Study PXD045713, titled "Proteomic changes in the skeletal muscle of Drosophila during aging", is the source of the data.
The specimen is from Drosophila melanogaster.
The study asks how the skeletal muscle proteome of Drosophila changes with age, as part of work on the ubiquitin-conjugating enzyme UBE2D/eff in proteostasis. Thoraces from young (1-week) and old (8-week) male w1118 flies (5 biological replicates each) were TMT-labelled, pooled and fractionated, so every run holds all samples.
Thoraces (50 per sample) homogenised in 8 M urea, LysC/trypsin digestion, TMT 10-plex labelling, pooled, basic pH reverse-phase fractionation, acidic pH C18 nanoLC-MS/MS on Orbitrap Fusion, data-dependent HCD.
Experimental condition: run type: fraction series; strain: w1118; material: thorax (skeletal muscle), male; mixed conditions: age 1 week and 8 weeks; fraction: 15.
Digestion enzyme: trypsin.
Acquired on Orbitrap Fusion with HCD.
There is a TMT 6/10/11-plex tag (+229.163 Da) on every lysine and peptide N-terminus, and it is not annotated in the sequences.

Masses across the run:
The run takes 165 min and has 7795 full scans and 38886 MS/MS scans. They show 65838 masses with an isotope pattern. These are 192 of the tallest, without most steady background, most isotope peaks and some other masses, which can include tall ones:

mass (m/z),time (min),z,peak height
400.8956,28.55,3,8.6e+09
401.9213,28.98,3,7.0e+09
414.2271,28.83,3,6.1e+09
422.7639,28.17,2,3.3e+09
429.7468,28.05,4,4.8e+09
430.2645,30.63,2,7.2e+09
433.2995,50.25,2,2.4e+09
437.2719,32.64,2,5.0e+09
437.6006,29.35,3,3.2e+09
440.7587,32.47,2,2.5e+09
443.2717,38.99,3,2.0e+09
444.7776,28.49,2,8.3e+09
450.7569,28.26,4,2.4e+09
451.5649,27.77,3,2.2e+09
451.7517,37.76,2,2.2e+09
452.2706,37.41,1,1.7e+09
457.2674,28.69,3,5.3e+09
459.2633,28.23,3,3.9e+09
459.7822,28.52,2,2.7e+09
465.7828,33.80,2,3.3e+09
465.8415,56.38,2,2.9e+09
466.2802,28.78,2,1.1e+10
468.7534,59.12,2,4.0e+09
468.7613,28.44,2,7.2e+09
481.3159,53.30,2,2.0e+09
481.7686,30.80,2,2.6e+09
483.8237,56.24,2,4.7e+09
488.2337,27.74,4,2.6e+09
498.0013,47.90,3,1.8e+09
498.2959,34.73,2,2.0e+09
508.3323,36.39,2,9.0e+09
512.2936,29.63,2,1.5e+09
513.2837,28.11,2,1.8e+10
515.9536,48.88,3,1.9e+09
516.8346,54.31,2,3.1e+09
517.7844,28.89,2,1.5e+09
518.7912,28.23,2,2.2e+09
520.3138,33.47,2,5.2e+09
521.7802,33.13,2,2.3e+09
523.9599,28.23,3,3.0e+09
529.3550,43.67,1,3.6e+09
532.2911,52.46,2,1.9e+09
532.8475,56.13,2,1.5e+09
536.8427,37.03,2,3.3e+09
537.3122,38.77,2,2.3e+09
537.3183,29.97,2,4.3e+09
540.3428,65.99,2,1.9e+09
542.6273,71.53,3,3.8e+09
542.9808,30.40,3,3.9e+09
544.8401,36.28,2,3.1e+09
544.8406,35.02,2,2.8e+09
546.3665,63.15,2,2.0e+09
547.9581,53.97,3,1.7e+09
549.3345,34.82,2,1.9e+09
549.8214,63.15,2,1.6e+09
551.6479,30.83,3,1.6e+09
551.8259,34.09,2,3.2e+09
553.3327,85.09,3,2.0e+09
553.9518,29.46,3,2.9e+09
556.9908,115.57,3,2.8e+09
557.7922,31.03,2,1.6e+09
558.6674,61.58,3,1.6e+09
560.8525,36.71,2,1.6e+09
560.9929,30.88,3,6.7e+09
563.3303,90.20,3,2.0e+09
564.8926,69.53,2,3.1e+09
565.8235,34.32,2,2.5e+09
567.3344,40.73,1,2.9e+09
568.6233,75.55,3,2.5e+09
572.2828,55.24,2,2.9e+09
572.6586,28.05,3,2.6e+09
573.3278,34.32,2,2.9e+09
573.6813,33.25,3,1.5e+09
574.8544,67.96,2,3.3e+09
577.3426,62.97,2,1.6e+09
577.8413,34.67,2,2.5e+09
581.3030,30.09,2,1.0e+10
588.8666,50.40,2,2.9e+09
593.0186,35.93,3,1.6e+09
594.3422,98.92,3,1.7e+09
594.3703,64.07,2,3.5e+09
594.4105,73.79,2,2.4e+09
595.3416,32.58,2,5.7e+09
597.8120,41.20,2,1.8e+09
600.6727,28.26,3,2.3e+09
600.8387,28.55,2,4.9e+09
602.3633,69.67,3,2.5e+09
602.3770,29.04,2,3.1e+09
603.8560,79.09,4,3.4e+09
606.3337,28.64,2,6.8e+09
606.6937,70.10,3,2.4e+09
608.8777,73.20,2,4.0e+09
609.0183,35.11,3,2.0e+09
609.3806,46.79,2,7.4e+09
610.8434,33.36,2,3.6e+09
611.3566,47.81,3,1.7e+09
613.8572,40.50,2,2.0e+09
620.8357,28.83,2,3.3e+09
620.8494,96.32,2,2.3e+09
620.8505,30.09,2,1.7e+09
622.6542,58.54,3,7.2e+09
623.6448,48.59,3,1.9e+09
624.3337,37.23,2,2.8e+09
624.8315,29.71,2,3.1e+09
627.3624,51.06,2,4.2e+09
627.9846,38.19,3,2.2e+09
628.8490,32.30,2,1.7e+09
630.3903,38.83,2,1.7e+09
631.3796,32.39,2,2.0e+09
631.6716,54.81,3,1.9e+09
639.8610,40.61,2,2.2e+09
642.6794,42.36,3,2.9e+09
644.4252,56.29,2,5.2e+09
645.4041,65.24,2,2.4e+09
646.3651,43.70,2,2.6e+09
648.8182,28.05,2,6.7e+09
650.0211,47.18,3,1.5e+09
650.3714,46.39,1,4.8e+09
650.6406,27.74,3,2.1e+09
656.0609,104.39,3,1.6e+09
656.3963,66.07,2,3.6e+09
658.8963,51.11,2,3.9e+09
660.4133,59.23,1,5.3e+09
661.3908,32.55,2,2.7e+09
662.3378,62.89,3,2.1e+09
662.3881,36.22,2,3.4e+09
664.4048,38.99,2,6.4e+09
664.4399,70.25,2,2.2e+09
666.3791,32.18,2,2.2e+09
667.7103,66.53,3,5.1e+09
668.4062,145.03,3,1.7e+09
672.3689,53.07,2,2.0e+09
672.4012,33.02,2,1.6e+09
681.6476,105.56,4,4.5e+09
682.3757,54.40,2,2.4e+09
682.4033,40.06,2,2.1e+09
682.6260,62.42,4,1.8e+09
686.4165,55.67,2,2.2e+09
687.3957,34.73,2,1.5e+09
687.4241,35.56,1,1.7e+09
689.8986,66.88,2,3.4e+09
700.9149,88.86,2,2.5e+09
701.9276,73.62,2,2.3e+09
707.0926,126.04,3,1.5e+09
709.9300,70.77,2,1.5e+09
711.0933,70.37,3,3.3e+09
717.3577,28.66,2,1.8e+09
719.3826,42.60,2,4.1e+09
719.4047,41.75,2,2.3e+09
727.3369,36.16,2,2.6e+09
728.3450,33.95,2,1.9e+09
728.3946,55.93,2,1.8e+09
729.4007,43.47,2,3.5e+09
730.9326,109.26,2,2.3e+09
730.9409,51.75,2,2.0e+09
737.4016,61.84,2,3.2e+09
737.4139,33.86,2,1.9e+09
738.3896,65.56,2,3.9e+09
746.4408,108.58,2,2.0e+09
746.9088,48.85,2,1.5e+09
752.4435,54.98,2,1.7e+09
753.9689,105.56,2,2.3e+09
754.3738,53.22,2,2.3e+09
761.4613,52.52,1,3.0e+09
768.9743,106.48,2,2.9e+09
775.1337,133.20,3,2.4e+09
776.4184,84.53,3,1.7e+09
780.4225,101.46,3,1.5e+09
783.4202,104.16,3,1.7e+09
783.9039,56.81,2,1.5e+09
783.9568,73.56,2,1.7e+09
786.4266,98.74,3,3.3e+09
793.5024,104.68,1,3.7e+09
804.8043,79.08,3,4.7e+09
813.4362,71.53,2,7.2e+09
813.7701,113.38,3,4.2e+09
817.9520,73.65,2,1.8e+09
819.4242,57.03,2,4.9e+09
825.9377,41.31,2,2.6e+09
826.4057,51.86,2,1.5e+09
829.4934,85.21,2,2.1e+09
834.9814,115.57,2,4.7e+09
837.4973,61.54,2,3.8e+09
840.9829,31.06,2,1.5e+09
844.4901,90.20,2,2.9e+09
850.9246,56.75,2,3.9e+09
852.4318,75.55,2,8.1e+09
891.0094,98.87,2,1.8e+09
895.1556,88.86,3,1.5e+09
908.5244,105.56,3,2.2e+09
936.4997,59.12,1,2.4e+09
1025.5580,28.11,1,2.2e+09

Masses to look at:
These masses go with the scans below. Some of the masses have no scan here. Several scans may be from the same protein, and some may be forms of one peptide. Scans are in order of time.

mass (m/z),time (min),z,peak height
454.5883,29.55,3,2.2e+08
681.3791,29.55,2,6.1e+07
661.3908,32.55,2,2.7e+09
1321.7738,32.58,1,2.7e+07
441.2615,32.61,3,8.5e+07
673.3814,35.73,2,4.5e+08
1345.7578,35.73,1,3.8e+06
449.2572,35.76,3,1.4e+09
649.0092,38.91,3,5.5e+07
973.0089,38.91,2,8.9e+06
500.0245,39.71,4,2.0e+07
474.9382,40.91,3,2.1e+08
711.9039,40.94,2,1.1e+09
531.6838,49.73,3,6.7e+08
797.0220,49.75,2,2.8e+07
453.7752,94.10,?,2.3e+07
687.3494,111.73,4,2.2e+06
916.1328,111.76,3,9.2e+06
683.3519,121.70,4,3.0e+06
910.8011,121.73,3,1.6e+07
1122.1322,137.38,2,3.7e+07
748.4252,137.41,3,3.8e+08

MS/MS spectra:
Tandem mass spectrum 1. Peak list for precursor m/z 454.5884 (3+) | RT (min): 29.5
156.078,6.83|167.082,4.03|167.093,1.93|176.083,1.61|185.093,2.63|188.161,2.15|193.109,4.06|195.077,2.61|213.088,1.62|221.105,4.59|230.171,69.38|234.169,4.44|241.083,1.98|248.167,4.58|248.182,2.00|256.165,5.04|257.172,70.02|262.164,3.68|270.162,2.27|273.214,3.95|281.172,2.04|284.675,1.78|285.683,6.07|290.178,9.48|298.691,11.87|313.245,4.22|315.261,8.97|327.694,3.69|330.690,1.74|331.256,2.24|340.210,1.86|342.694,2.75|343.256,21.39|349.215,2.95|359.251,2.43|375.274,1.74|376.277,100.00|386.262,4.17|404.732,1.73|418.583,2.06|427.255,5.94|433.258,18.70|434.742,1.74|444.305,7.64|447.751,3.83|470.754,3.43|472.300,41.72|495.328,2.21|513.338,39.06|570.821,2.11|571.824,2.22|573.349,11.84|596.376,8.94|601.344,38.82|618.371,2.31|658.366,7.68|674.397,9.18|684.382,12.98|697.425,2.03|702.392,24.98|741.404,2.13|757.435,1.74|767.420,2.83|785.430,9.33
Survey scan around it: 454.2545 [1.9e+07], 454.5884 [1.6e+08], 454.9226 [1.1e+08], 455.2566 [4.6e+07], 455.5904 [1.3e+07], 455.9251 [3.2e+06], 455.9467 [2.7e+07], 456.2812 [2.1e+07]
Fragment ions: 376.28 -> y1, 513.34 -> y2, 257.17 -> y2 2+, 330.69 -> y3 2+, 343.26 -> b1, 472.30 -> b2, 601.34 -> b3, 702.39 -> b4, 359.25 -> y1-NH3, 495.33 -> y2-H2O, 596.38 -> y3-CH4SO, 298.69 -> y3-CH4SO 2+, 697.43 -> y4-CH4SO, 684.38 -> b4-H2O, 785.43 -> b5-CH4SO, 315.26 -> a1, 444.31 -> a2, 573.35 -> a3, 674.40 -> a4, 433.26 -> prec-CH4SO 3+, 230.17 -> tag ion
Proposed sequence: LEETM(+15.99)HK
Reliability: 0.99

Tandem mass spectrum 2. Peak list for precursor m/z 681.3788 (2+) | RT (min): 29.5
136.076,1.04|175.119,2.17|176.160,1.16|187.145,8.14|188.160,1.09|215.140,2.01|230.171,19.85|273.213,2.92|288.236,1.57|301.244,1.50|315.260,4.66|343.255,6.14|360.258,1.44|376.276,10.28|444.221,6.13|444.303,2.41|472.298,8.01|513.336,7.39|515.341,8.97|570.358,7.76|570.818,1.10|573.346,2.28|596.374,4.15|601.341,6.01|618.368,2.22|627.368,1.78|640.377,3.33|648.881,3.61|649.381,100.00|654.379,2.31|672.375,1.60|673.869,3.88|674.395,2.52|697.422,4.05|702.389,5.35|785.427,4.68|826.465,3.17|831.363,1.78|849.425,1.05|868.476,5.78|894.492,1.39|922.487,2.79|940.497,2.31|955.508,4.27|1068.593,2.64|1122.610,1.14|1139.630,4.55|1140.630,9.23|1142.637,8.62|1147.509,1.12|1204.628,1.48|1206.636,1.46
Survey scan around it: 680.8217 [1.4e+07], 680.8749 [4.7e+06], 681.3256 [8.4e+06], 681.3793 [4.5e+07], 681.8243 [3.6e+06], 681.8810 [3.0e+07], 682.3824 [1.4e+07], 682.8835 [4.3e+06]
The same neutral mass as scan 1, in a different charge state and at about the same time. Shared peaks include that scan's b1, b2, b3, b4, y1 and y2.
Fragment ions: 376.28 -> y1, 513.34 -> y2, 343.26 -> b1, 472.30 -> b2, 601.34 -> b3, 702.39 -> b4, 849.43 -> b5, 596.37 -> y3-CH4SO, 697.42 -> y4-CH4SO, 826.47 -> y5-CH4SO, 955.51 -> y6-CH4SO, 785.43 -> b5-CH4SO, 922.49 -> b6-CH4SO, 315.26 -> a1, 444.30 -> a2, 573.35 -> a3, 674.40 -> a4, 649.38 -> prec-CH4SO 2+, 672.38 -> prec-H2O 2+, 230.17 -> tag ion
Proposed sequence: LEETM(+15.99)HK
Reliability: 0.99

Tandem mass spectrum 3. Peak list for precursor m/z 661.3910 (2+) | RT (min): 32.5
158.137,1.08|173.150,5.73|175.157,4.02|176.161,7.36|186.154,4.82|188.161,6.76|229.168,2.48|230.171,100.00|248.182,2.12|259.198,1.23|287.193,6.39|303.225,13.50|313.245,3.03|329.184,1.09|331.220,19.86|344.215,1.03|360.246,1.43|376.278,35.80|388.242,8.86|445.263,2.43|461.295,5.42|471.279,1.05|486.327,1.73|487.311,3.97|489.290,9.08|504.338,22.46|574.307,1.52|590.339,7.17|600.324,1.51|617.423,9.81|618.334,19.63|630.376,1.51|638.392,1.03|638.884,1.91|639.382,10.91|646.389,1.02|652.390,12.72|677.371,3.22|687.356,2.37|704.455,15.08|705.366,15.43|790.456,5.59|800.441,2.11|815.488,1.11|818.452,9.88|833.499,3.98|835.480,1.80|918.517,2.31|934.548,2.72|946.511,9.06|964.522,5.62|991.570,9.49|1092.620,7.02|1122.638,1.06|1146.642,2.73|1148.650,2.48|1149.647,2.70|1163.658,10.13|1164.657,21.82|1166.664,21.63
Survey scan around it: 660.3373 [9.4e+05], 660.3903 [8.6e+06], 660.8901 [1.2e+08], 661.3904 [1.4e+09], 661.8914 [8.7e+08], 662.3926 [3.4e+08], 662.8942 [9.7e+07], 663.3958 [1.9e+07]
Fragment ions: 376.28 -> y1, 504.34 -> y2, 617.42 -> y3, 704.46 -> y4, 833.50 -> y5, 934.55 -> y6, 991.57 -> y7, 331.22 -> b1, 388.24 -> b2, 489.29 -> b3, 618.33 -> b4, 705.37 -> b5, 818.45 -> b6, 946.51 -> b7, 486.33 -> y2-H2O, 487.31 -> y2-NH3, 344.22 -> y4-NH3 2+, 815.49 -> y5-H2O, 471.28 -> b3-H2O, 600.32 -> b4-H2O, 687.36 -> b5-H2O, 800.44 -> b6-H2O, 303.23 -> a1, 360.25 -> a2, 461.30 -> a3, 590.34 -> a4, 677.37 -> a5, 790.46 -> a6, 918.52 -> a7, 652.39 -> prec-H2O 2+, 329.18 -> int(SLQ), 230.17 -> tag ion
Proposed sequence: TGTESLQK
Reliability: 0.99

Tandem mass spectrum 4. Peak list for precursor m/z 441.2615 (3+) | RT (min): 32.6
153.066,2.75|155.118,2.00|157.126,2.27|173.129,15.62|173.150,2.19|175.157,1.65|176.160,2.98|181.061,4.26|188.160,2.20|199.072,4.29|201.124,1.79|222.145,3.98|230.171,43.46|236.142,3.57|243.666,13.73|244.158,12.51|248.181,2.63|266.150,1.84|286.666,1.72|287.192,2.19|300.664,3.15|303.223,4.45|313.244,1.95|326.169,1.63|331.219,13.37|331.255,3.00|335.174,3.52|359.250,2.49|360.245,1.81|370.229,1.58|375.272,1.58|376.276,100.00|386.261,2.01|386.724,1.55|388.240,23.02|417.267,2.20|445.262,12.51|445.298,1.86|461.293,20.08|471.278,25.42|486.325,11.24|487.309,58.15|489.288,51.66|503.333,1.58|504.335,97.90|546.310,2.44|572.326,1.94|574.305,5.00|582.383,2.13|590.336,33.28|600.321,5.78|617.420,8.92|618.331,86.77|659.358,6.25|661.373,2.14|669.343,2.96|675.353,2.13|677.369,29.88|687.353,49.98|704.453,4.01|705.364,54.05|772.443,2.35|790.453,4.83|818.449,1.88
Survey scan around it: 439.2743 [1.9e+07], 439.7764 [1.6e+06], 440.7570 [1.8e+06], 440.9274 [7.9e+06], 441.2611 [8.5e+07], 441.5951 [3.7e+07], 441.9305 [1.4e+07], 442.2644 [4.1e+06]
Same neutral mass as scan 3, at another charge and at about the same time. Shared peaks include that scan's b3, b4, b5, b6, y1, y2, y3 and y4.
Fragment ions: 376.28 -> y1, 504.34 -> y2, 617.42 -> y3, 704.45 -> y4, 331.22 -> b1, 388.24 -> b2, 489.29 -> b3, 618.33 -> b4, 705.36 -> b5, 818.45 -> b6, 359.25 -> y1-NH3, 486.33 -> y2-H2O, 487.31 -> y2-NH3, 244.16 -> y2-NH3 2+, 370.23 -> b2-H2O, 471.28 -> b3-H2O, 600.32 -> b4-H2O, 687.35 -> b5-H2O, 303.22 -> a1, 360.25 -> a2, 461.29 -> a3, 590.34 -> a4, 677.37 -> a5, 790.45 -> a6, 173.13 -> int(SL-CO), 201.12 -> int(SL), 230.17 -> tag ion
Proposed sequence: TGTESLQK
Reliability: 0.99

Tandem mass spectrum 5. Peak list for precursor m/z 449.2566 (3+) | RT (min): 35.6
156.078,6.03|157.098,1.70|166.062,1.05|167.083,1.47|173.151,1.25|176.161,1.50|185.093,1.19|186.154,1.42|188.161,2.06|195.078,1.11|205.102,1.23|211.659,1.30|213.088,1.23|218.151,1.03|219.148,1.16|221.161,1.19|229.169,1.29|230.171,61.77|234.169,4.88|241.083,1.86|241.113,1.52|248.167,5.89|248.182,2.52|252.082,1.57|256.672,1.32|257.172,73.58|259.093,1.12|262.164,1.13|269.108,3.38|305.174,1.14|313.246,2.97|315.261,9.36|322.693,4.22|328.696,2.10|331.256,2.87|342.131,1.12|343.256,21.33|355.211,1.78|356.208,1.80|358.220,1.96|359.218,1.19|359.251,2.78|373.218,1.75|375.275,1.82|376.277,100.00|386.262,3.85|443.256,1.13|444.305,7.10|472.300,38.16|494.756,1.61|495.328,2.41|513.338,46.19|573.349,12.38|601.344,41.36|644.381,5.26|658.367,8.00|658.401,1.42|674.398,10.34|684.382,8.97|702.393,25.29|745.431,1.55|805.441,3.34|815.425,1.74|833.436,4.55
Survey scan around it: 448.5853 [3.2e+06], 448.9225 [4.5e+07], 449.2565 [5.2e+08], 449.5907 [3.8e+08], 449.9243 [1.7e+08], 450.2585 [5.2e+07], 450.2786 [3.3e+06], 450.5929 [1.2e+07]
Compared with scan 2, this peptide measures about 16.00 Da lighter. Recurring here: scan 2's b1, b2, b3, b4, y1 and y2. Moved by the same mass: that scan's b5 to 833.44.
Fragment ions: 376.28 -> y1, 513.34 -> y2, 257.17 -> y2 2+, 644.38 -> y3, 322.69 -> y3 2+, 745.43 -> y4, 373.22 -> y4 2+, 343.26 -> b1, 472.30 -> b2, 601.34 -> b3, 702.39 -> b4, 833.44 -> b5, 359.25 -> y1-NH3, 495.33 -> y2-H2O, 684.38 -> b4-H2O, 815.43 -> b5-H2O, 315.26 -> a1, 444.31 -> a2, 573.35 -> a3, 674.40 -> a4, 805.44 -> a5, 443.26 -> prec-H2O 3+, 241.08 -> int(EE-H2O), 241.11 -> int(MH-CO), 259.09 -> int(EE), 269.11 -> int(MH), 230.17 -> tag ion
Proposed sequence: LEETMHK
Reliability: 0.99

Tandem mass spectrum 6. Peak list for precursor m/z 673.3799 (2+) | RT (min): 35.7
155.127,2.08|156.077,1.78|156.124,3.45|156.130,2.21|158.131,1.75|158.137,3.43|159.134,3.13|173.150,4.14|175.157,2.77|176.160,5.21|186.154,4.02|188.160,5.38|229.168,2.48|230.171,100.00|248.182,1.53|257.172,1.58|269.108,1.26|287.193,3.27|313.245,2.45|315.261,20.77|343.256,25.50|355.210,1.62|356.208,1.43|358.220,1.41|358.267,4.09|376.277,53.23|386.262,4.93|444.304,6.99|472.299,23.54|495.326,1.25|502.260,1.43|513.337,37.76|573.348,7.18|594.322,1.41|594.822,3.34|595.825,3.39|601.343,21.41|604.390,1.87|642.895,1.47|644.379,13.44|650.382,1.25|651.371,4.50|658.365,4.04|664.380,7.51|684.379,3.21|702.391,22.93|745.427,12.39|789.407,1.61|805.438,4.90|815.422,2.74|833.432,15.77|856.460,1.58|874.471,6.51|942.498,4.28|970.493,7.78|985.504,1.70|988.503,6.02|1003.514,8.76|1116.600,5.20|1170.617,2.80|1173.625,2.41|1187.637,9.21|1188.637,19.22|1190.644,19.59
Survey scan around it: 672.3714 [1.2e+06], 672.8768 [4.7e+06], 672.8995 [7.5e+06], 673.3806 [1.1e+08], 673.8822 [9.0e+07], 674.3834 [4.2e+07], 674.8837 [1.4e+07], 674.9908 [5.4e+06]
The same neutral mass as scan 5, in a different charge state and at about the same time. Shared peaks include that scan's b2, b3, b4, b5, y1, y2, y3 and y4.
Fragment ions: 376.28 -> y1, 513.34 -> y2, 644.38 -> y3, 745.43 -> y4, 874.47 -> y5, 1003.51 -> y6, 502.26 -> y6 2+, 343.26 -> b1, 472.30 -> b2, 601.34 -> b3, 702.39 -> b4, 833.43 -> b5, 970.49 -> b6, 358.27 -> y1-H2O, 495.33 -> y2-H2O, 856.46 -> y5-H2O, 985.50 -> y6-H2O, 684.38 -> b4-H2O, 815.42 -> b5-H2O, 315.26 -> a1, 444.30 -> a2, 573.35 -> a3, 805.44 -> a5, 942.50 -> a6, 664.38 -> prec-H2O 2+, 269.11 -> int(MH), 230.17 -> tag ion
Proposed sequence: LEETMHK
Reliability: 0.99

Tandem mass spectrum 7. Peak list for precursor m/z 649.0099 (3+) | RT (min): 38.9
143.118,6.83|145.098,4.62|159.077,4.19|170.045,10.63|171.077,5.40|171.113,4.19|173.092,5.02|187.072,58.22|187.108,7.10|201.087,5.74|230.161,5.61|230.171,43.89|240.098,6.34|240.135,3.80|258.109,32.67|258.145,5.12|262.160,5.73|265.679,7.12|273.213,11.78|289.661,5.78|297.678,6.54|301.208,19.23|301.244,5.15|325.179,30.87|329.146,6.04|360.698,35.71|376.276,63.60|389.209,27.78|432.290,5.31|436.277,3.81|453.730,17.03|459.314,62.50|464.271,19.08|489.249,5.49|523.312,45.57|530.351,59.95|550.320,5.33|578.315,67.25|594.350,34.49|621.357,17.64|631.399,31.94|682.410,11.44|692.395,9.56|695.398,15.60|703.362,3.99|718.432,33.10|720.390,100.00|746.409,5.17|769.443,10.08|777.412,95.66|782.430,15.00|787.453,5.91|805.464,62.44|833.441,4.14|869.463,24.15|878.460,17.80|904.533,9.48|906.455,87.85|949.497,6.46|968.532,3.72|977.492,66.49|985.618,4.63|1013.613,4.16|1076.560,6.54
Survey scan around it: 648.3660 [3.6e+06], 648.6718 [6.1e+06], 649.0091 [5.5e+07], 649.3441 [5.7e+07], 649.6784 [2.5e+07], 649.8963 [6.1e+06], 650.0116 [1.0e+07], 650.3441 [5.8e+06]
Fragment ions: 376.28 -> y1, 523.31 -> y2, 262.16 -> y2 2+, 594.35 -> y3, 297.68 -> y3 2+, 695.40 -> y4, 782.43 -> y5, 869.46 -> y6, 968.53 -> y7, 301.21 -> b1, 464.27 -> b2, 578.32 -> b3, 720.39 -> b5, 777.41 -> b6, 906.46 -> b7, 977.49 -> b8, 1076.56 -> b9, 459.31 -> y2-CH4SO, 230.16 -> y2-CH4SO 2+, 530.35 -> y3-CH4SO, 265.68 -> y3-CH4SO 2+, 631.40 -> y4-CH4SO, 718.43 -> y5-CH4SO, 805.46 -> y6-CH4SO, 904.53 -> y7-CH4SO, 703.36 -> b5-NH3, 273.21 -> a1, 436.28 -> a2, 550.32 -> a3, 692.40 -> a5, 878.46 -> a7, 949.50 -> a8, 143.12 -> int(AV-CO), 145.10 -> int(TA-CO), 159.08 -> int(GE-CO), 171.11 -> int(AV), 173.09 -> int(TA), 187.07 -> int(GE), 187.11 -> int(VS), 201.09 -> int(EA), 240.10 -> int(AGE-H2O), 240.14 -> int(AVS-H2O), 258.11 -> int(AGE), 258.15 -> int(AVS), 329.15 -> int(AAGE), 230.17 -> tag ion
Proposed sequence: AYNAAGEAVSSTAM(+15.99)K
Reliability: 0.99

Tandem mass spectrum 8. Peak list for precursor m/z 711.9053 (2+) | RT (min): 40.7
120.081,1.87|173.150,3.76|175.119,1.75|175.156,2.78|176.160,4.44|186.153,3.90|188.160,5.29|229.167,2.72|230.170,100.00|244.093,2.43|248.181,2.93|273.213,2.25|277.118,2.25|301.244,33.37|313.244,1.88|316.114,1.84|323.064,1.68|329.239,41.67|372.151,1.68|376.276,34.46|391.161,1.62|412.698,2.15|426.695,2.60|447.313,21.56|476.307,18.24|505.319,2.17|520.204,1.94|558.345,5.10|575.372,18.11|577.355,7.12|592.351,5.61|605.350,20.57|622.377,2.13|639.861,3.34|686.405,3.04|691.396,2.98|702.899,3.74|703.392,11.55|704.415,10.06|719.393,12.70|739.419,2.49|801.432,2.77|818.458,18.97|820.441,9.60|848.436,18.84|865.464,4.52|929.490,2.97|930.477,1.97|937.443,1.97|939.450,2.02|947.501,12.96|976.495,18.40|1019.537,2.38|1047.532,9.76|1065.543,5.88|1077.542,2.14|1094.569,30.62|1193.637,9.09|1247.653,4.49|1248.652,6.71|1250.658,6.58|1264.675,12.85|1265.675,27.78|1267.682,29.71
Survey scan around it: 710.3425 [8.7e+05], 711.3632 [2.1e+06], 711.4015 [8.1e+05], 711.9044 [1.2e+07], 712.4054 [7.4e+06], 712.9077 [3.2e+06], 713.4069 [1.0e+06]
Fragment ions: 376.28 -> y1, 447.31 -> y2, 575.37 -> y3, 704.42 -> y4, 818.46 -> y5, 947.50 -> y6, 1094.57 -> y7, 329.24 -> b1, 476.31 -> b2, 605.35 -> b3, 719.39 -> b4, 848.44 -> b5, 976.50 -> b6, 1047.53 -> b7, 558.35 -> y3-NH3, 686.41 -> y4-H2O, 801.43 -> y5-NH3, 929.49 -> y6-H2O, 930.48 -> y6-NH3, 1077.54 -> y7-NH3, 301.24 -> a1, 577.36 -> a3, 691.40 -> a4, 820.44 -> a5, 1019.54 -> a7, 702.90 -> prec-H2O 2+, 703.39 -> prec-NH3 2+, 244.09 -> int(EN), 277.12 -> int(FE), 372.15 -> int(NEQ), 391.16 -> int(FEN), 520.20 -> int(FENE), 120.08 -> imm(F), 230.17 -> tag ion
Proposed sequence: VFENEQAK
Reliability: 0.99

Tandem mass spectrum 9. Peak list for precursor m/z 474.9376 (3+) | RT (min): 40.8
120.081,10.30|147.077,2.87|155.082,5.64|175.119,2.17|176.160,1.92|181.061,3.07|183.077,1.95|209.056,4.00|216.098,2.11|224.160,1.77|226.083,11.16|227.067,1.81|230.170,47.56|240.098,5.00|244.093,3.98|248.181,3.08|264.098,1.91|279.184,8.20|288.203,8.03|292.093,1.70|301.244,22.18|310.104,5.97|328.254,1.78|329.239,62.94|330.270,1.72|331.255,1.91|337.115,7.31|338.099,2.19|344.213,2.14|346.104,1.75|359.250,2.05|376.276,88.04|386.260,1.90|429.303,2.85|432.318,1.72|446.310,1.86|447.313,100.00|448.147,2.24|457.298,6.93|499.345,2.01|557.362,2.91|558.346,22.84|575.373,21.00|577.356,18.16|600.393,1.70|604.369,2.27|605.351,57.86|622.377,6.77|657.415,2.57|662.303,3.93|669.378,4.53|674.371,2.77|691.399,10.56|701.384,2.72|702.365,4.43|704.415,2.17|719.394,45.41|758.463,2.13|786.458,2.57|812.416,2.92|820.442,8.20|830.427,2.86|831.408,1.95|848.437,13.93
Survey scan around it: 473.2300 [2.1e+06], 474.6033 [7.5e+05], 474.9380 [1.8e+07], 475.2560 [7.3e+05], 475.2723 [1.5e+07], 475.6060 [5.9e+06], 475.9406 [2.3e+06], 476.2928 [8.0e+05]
Same neutral mass as scan 8, in a different charge state and at about the same time. Recurring here: scan 8's b1, b3, b4, b5, y1, y2, y3 and y4.
Fragment ions: 376.28 -> y1, 447.31 -> y2, 224.16 -> y2 2+, 575.37 -> y3, 704.42 -> y4, 329.24 -> b1, 605.35 -> b3, 719.39 -> b4, 848.44 -> b5, 359.25 -> y1-NH3, 429.30 -> y2-H2O, 557.36 -> y3-H2O, 558.35 -> y3-NH3, 701.38 -> b4-H2O, 702.37 -> b4-NH3, 830.43 -> b5-H2O, 831.41 -> b5-NH3, 301.24 -> a1, 577.36 -> a3, 691.40 -> a4, 820.44 -> a5, 216.10 -> int(EN-CO), 226.08 -> int(EN-H2O), 244.09 -> int(EN), 120.08 -> imm(F), 230.17 -> tag ion
Proposed sequence: VFENEQAK
Reliability: 0.99

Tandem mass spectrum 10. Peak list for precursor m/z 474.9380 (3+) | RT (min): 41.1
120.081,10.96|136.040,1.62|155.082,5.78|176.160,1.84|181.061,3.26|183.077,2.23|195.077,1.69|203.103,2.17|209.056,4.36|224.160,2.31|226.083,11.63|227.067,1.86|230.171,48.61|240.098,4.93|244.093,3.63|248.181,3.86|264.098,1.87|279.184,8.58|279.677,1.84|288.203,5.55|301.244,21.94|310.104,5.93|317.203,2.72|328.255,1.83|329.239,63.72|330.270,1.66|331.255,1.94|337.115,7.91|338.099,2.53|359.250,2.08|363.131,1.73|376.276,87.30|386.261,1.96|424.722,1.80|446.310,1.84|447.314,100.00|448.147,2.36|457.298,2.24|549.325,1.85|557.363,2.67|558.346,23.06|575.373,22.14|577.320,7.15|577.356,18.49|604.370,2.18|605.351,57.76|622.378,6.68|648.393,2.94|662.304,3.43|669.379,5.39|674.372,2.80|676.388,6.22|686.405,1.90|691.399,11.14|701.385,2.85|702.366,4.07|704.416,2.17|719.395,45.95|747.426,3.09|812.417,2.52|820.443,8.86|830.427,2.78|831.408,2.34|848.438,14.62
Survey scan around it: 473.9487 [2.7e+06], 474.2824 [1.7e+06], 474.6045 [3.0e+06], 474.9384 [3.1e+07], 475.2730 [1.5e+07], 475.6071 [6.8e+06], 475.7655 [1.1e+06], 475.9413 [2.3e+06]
The same precursor as scan 9 and at about the same time. The peaks in common include scan 9's b3, b4, b5, y1, y2, y2 2+, y3 and y4.
Fragment ions: 376.28 -> y1, 447.31 -> y2, 224.16 -> y2 2+, 575.37 -> y3, 704.42 -> y4, 329.24 -> b1, 605.35 -> b3, 719.40 -> b4, 848.44 -> b5, 359.25 -> y1-NH3, 557.36 -> y3-H2O, 558.35 -> y3-NH3, 279.68 -> y3-NH3 2+, 686.41 -> y4-H2O, 701.39 -> b4-H2O, 702.37 -> b4-NH3, 830.43 -> b5-H2O, 831.41 -> b5-NH3, 301.24 -> a1, 577.36 -> a3, 691.40 -> a4, 820.44 -> a5, 226.08 -> int(EN-H2O), 244.09 -> int(EN), 120.08 -> imm(F), 230.17 -> tag ion
Proposed sequence: VFENEQAK
Reliability: 0.99

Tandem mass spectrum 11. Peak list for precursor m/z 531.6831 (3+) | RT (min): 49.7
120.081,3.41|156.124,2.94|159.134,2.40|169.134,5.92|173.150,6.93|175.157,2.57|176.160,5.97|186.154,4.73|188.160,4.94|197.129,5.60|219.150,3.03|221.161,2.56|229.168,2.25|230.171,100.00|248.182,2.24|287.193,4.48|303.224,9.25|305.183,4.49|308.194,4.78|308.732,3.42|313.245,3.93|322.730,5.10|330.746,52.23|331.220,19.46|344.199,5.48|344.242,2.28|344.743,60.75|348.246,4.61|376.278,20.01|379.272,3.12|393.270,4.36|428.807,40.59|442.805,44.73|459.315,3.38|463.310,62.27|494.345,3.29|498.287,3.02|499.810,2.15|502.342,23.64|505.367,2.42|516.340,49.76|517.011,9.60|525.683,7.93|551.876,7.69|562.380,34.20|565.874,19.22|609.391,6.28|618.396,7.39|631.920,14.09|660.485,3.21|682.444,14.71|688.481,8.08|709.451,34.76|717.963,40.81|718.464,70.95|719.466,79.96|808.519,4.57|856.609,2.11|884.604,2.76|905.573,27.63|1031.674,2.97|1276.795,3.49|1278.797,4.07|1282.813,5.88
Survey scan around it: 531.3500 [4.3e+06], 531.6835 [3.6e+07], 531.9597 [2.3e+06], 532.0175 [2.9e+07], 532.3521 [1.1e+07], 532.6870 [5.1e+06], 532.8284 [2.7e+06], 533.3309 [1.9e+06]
Fragment ions: 376.28 -> y1, 463.31 -> y2, 562.38 -> y3, 709.45 -> y4, 808.52 -> y5, 905.57 -> y6, 631.92 -> y7 2+, 331.22 -> b1, 688.48 -> b2, 344.74 -> b2 2+, 393.27 -> b3 2+, 884.60 -> b4, 442.81 -> b4 2+, 1031.67 -> b5, 516.34 -> b5 2+, 565.87 -> b6 2+, 609.39 -> b7 2+, 303.22 -> a1, 660.49 -> a2, 856.61 -> a4, 525.68 -> prec-H2O 3+, 169.13 -> int(PV-CO), 197.13 -> int(PV), 344.20 -> int(PVF), 120.08 -> imm(F), 230.17 -> tag ion
Proposed sequence: TKPVFVSK
Reliability: 0.99

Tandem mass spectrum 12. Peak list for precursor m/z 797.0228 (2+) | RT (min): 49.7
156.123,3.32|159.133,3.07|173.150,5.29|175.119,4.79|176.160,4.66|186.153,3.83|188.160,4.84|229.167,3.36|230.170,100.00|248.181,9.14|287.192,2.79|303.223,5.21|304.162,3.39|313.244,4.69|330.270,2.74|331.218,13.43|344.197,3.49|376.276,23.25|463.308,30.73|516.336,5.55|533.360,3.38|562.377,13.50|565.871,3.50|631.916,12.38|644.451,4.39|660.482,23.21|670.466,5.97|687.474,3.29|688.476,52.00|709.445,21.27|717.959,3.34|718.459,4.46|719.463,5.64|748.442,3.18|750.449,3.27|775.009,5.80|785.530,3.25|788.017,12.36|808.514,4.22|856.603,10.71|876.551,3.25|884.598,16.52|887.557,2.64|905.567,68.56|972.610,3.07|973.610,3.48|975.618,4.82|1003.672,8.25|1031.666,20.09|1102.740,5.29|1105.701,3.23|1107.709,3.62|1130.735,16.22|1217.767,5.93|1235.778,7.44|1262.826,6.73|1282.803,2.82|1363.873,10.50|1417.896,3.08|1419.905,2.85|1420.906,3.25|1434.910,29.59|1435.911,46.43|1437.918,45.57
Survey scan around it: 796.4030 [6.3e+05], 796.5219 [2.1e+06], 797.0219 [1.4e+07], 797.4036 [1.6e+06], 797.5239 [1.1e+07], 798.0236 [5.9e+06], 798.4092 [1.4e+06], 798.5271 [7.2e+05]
Same neutral mass as scan 11, in a different charge state and at about the same time. Shared peaks include scan 11's b6 2+, y1, y2, y3, y4, y5, y6 and y7 2+.
Fragment ions: 376.28 -> y1, 463.31 -> y2, 562.38 -> y3, 709.45 -> y4, 808.51 -> y5, 905.57 -> y6, 1262.83 -> y7, 631.92 -> y7 2+, 331.22 -> b1, 688.48 -> b2, 785.53 -> b3, 884.60 -> b4, 1031.67 -> b5, 516.34 -> b5 2+, 1130.74 -> b6, 565.87 -> b6 2+, 1217.77 -> b7, 887.56 -> y6-H2O, 670.47 -> b2-H2O, 303.22 -> a1, 660.48 -> a2, 856.60 -> a4, 1003.67 -> a5, 1102.74 -> a6, 788.02 -> prec-H2O 2+, 344.20 -> int(PVF), 230.17 -> tag ion
Proposed sequence: TKPVFVSK
Reliability: 0.99

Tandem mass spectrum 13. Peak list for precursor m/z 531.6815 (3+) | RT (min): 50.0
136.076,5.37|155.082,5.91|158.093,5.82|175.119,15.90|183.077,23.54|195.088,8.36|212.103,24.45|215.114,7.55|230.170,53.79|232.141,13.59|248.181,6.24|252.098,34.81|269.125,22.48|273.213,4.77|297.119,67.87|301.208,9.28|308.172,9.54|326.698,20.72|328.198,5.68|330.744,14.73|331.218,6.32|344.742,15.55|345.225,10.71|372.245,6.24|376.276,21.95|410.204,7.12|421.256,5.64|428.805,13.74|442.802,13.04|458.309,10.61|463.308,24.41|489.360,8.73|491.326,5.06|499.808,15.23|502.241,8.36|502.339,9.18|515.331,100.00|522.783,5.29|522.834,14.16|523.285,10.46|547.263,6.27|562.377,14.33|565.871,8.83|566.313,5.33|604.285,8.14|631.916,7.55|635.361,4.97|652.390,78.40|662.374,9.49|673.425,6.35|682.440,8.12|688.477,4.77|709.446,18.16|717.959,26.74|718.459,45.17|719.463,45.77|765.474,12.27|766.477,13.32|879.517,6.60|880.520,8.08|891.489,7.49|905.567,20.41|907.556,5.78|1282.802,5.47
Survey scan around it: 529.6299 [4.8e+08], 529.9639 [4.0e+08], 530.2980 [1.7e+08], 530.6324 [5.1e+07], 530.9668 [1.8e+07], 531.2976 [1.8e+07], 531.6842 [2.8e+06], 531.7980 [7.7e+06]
The same precursor as scan 11 and at about the same time. The peaks in common include scan 11's b4 2+, b6 2+, y1, y2, y3, y4, y6 and y7 2+.
Fragment ions: 376.28 -> y1, 463.31 -> y2, 562.38 -> y3, 709.45 -> y4, 905.57 -> y6, 631.92 -> y7 2+, 331.22 -> b1, 688.48 -> b2, 344.74 -> b2 2+, 442.80 -> b4 2+, 565.87 -> b6 2+, 230.17 -> tag ion
Proposed sequence: TKPVFVSK
Reliability: 0.90

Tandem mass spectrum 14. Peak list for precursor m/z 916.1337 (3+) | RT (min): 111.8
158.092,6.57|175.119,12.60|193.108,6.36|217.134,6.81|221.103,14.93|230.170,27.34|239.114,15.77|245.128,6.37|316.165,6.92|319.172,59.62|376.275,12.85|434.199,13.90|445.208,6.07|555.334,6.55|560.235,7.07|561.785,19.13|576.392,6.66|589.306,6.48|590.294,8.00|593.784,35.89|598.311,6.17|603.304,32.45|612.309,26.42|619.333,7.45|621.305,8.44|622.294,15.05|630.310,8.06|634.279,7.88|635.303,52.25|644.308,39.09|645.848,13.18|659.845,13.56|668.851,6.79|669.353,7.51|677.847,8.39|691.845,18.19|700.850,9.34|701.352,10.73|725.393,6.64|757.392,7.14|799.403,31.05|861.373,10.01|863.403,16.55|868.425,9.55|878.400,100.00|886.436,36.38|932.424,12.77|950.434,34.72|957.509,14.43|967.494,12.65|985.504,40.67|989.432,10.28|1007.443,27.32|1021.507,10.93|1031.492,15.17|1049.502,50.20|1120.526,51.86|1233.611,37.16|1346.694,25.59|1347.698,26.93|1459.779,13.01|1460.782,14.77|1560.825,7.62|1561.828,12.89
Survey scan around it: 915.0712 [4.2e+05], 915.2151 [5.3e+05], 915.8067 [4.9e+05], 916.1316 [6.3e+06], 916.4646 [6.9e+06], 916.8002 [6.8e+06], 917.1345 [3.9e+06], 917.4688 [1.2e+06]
Fragment ions: 175.12 -> y1, 319.17 -> y3, 434.20 -> y4, 634.28 -> y6, 878.40 -> y8, 1007.44 -> y9, 1120.53 -> y10, 1233.61 -> y11, 1346.69 -> y12, 1459.78 -> y13, 1560.83 -> y14, 619.33 -> b3, 863.40 -> b5, 950.43 -> b6, 1049.50 -> b7, 593.78 -> b8 2+, 644.31 -> b9 2+, 700.85 -> b10 2+, 757.39 -> b11 2+, 158.09 -> y1-NH3, 861.37 -> y8-NH3, 989.43 -> y9-H2O, 555.33 -> b3-CH4SO, 799.40 -> b5-CH4SO, 886.44 -> b6-CH4SO, 932.42 -> b6-H2O, 985.50 -> b7-CH4SO, 1031.49 -> b7-H2O, 635.30 -> b9-H2O 2+, 691.85 -> b10-H2O 2+, 1021.51 -> a7, 217.13 -> int(PF-CO), 221.10 -> int(HT-H2O), 239.11 -> int(HT), 245.13 -> int(PF), 316.17 -> int(PFA), 445.21 -> int(EPFA), 560.24 -> int(PFAED), 230.17 -> tag ion, 701.35 -> b10 2+ isotope, 1347.70 -> y12 isotope, 1460.78 -> y13 isotope, 1561.83 -> y14 isotope
Proposed sequence: M(+15.99)LEEDSVHTLLIIEPFAEDSGR
Reliability: 0.99

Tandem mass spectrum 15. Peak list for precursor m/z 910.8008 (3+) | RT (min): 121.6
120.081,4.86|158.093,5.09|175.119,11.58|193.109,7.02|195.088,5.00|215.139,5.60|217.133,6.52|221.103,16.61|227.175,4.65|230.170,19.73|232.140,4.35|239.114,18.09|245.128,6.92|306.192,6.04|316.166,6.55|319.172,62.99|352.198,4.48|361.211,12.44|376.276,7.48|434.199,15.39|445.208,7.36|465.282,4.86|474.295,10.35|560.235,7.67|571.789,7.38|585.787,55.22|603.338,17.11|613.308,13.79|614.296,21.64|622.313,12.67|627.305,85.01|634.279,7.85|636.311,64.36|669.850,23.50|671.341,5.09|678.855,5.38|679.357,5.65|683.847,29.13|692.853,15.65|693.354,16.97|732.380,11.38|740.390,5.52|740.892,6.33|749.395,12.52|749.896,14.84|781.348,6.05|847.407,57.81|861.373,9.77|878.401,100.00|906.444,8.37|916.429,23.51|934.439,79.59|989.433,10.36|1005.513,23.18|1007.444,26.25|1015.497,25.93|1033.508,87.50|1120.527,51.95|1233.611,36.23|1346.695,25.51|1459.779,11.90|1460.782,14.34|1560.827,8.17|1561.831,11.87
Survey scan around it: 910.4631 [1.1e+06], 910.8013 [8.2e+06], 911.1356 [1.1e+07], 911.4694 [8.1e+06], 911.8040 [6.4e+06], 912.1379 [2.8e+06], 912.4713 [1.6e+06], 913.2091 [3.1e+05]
Compared with scan 14, the neutral mass is about 16.00 Da lighter. Shared peaks include scan 14's y6, y8, y9, y10, y11, y12, y13 and y14. Moved by the same mass, divided by the ion's charge: that scan's b3 to 603.34, b5 to 847.41, b6 to 934.44, b7 to 1033.51, b8 2+ to 585.79.
Fragment ions: 175.12 -> y1, 232.14 -> y2, 319.17 -> y3, 434.20 -> y4, 634.28 -> y6, 781.35 -> y7, 878.40 -> y8, 1007.44 -> y9, 1120.53 -> y10, 1233.61 -> y11, 1346.70 -> y12, 1459.78 -> y13, 1560.83 -> y14, 361.21 -> b1, 474.30 -> b2, 603.34 -> b3, 732.38 -> b4, 847.41 -> b5, 934.44 -> b6, 1033.51 -> b7, 585.79 -> b8 2+, 636.31 -> b9 2+, 692.85 -> b10 2+, 749.40 -> b11 2+, 158.09 -> y1-NH3, 861.37 -> y8-NH3, 989.43 -> y9-H2O, 916.43 -> b6-H2O, 1015.50 -> b7-H2O, 627.31 -> b9-H2O 2+, 683.85 -> b10-H2O 2+, 740.39 -> b11-H2O 2+, 906.44 -> a6, 1005.51 -> a7, 215.14 -> int(TL), 217.13 -> int(PF-CO), 221.10 -> int(HT-H2O), 227.18 -> int(LL), 239.11 -> int(HT), 245.13 -> int(PF), 316.17 -> int(PFA), 352.20 -> int(HTL), 445.21 -> int(EPFA), 465.28 -> int(HTLL), 560.24 -> int(PFAED), 120.08 -> imm(F), 230.17 -> tag ion, 693.35 -> b10 2+ isotope, 740.89 -> b11-H2O 2+ isotope, 749.90 -> b11 2+ isotope, 1460.78 -> y13 isotope, 1561.83 -> y14 isotope
Proposed sequence: MLEEDSVHTLLIIEPFAEDSGR
Reliability: 0.99

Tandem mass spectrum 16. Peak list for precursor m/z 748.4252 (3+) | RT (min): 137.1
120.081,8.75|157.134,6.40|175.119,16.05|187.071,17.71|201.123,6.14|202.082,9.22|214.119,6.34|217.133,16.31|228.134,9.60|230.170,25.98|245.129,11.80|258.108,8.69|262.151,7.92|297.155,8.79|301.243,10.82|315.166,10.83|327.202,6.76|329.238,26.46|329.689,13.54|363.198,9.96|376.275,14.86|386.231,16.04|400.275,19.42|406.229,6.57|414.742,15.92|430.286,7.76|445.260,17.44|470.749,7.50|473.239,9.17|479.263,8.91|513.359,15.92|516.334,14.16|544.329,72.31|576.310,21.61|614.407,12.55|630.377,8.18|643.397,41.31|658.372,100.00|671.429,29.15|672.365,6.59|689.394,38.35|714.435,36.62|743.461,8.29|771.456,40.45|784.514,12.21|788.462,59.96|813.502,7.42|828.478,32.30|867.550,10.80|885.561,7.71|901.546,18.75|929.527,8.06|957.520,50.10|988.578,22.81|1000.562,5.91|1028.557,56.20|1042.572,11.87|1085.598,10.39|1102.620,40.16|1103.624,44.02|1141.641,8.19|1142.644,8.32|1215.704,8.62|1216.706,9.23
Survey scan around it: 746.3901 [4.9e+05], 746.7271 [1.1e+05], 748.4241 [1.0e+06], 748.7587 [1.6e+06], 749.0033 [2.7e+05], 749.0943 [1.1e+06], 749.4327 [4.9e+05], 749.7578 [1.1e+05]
Fragment ions: 175.12 -> y1, 262.15 -> y2, 363.20 -> y3, 576.31 -> y5, 689.39 -> y6, 788.46 -> y7, 901.55 -> y8, 988.58 -> y9, 1102.62 -> y10, 1215.70 -> y11, 329.24 -> b1, 430.29 -> b2, 544.33 -> b3, 658.37 -> b4, 771.46 -> b5, 828.48 -> b6, 957.52 -> b7, 1028.56 -> b8, 1141.64 -> b9, 672.37 -> y6-NH3, 1085.60 -> y10-NH3, 301.24 -> a1, 516.33 -> a3, 630.38 -> a4, 743.46 -> a5, 929.53 -> a7, 1000.56 -> a8, 187.07 -> int(GE), 201.12 -> int(SI), 202.08 -> int(NS), 214.12 -> int(NV), 228.13 -> int(NL), 258.11 -> int(GEA), 297.16 -> int(INS-H2O), 315.17 -> int(INS), 327.20 -> int(VLN), 230.17 -> tag ion, 1103.62 -> y10 isotope, 1142.64 -> b9 isotope, 1216.71 -> y11 isotope
Proposed sequence: VTNNLGEAINSIVLNVTSR
Reliability: 0.99

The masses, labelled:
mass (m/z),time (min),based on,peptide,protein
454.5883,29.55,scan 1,LEETM(+15.99)HK,sls
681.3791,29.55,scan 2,LEETM(+15.99)HK,sls
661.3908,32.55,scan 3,TGTESLQK,sls
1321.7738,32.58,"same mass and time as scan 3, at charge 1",TGTESLQK,sls
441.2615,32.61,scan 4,TGTESLQK,sls
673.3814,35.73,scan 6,LEETMHK,sls
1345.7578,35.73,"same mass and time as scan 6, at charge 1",LEETMHK,sls
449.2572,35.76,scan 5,LEETMHK,sls
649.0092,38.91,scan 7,AYNAAGEAVSSTAM(+15.99)K,sls
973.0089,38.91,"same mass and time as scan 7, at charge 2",AYNAAGEAVSSTAM(+15.99)K,sls
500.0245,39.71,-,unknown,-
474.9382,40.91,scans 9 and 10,VFENEQAK,sls
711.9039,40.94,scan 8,VFENEQAK,sls
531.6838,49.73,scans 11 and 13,TKPVFVSK,sls
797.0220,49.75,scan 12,TKPVFVSK,sls
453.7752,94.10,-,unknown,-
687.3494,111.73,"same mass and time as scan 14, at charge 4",M(+15.99)LEEDSVHTLLIIEPFAEDSGR,sls
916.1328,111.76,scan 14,M(+15.99)LEEDSVHTLLIIEPFAEDSGR,sls
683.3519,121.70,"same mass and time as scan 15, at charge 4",MLEEDSVHTLLIIEPFAEDSGR,sls
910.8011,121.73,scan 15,MLEEDSVHTLLIIEPFAEDSGR,sls
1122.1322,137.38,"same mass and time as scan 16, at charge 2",VTNNLGEAINSIVLNVTSR,sls
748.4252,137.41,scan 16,VTNNLGEAINSIVLNVTSR,sls

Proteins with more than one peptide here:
- Scans 1, 2, 3, 4, 5, 6, 7, 8, 9, 10, 11, 12, 13, 14, 15 and 16: 7 peptides of Titin (sls, Q9I7U4). These scans cover residues 1901-1919, 2565-2579, 3648-3662, 4090-4097, 4405-4412 and 4545-4566 of its 18141 residues.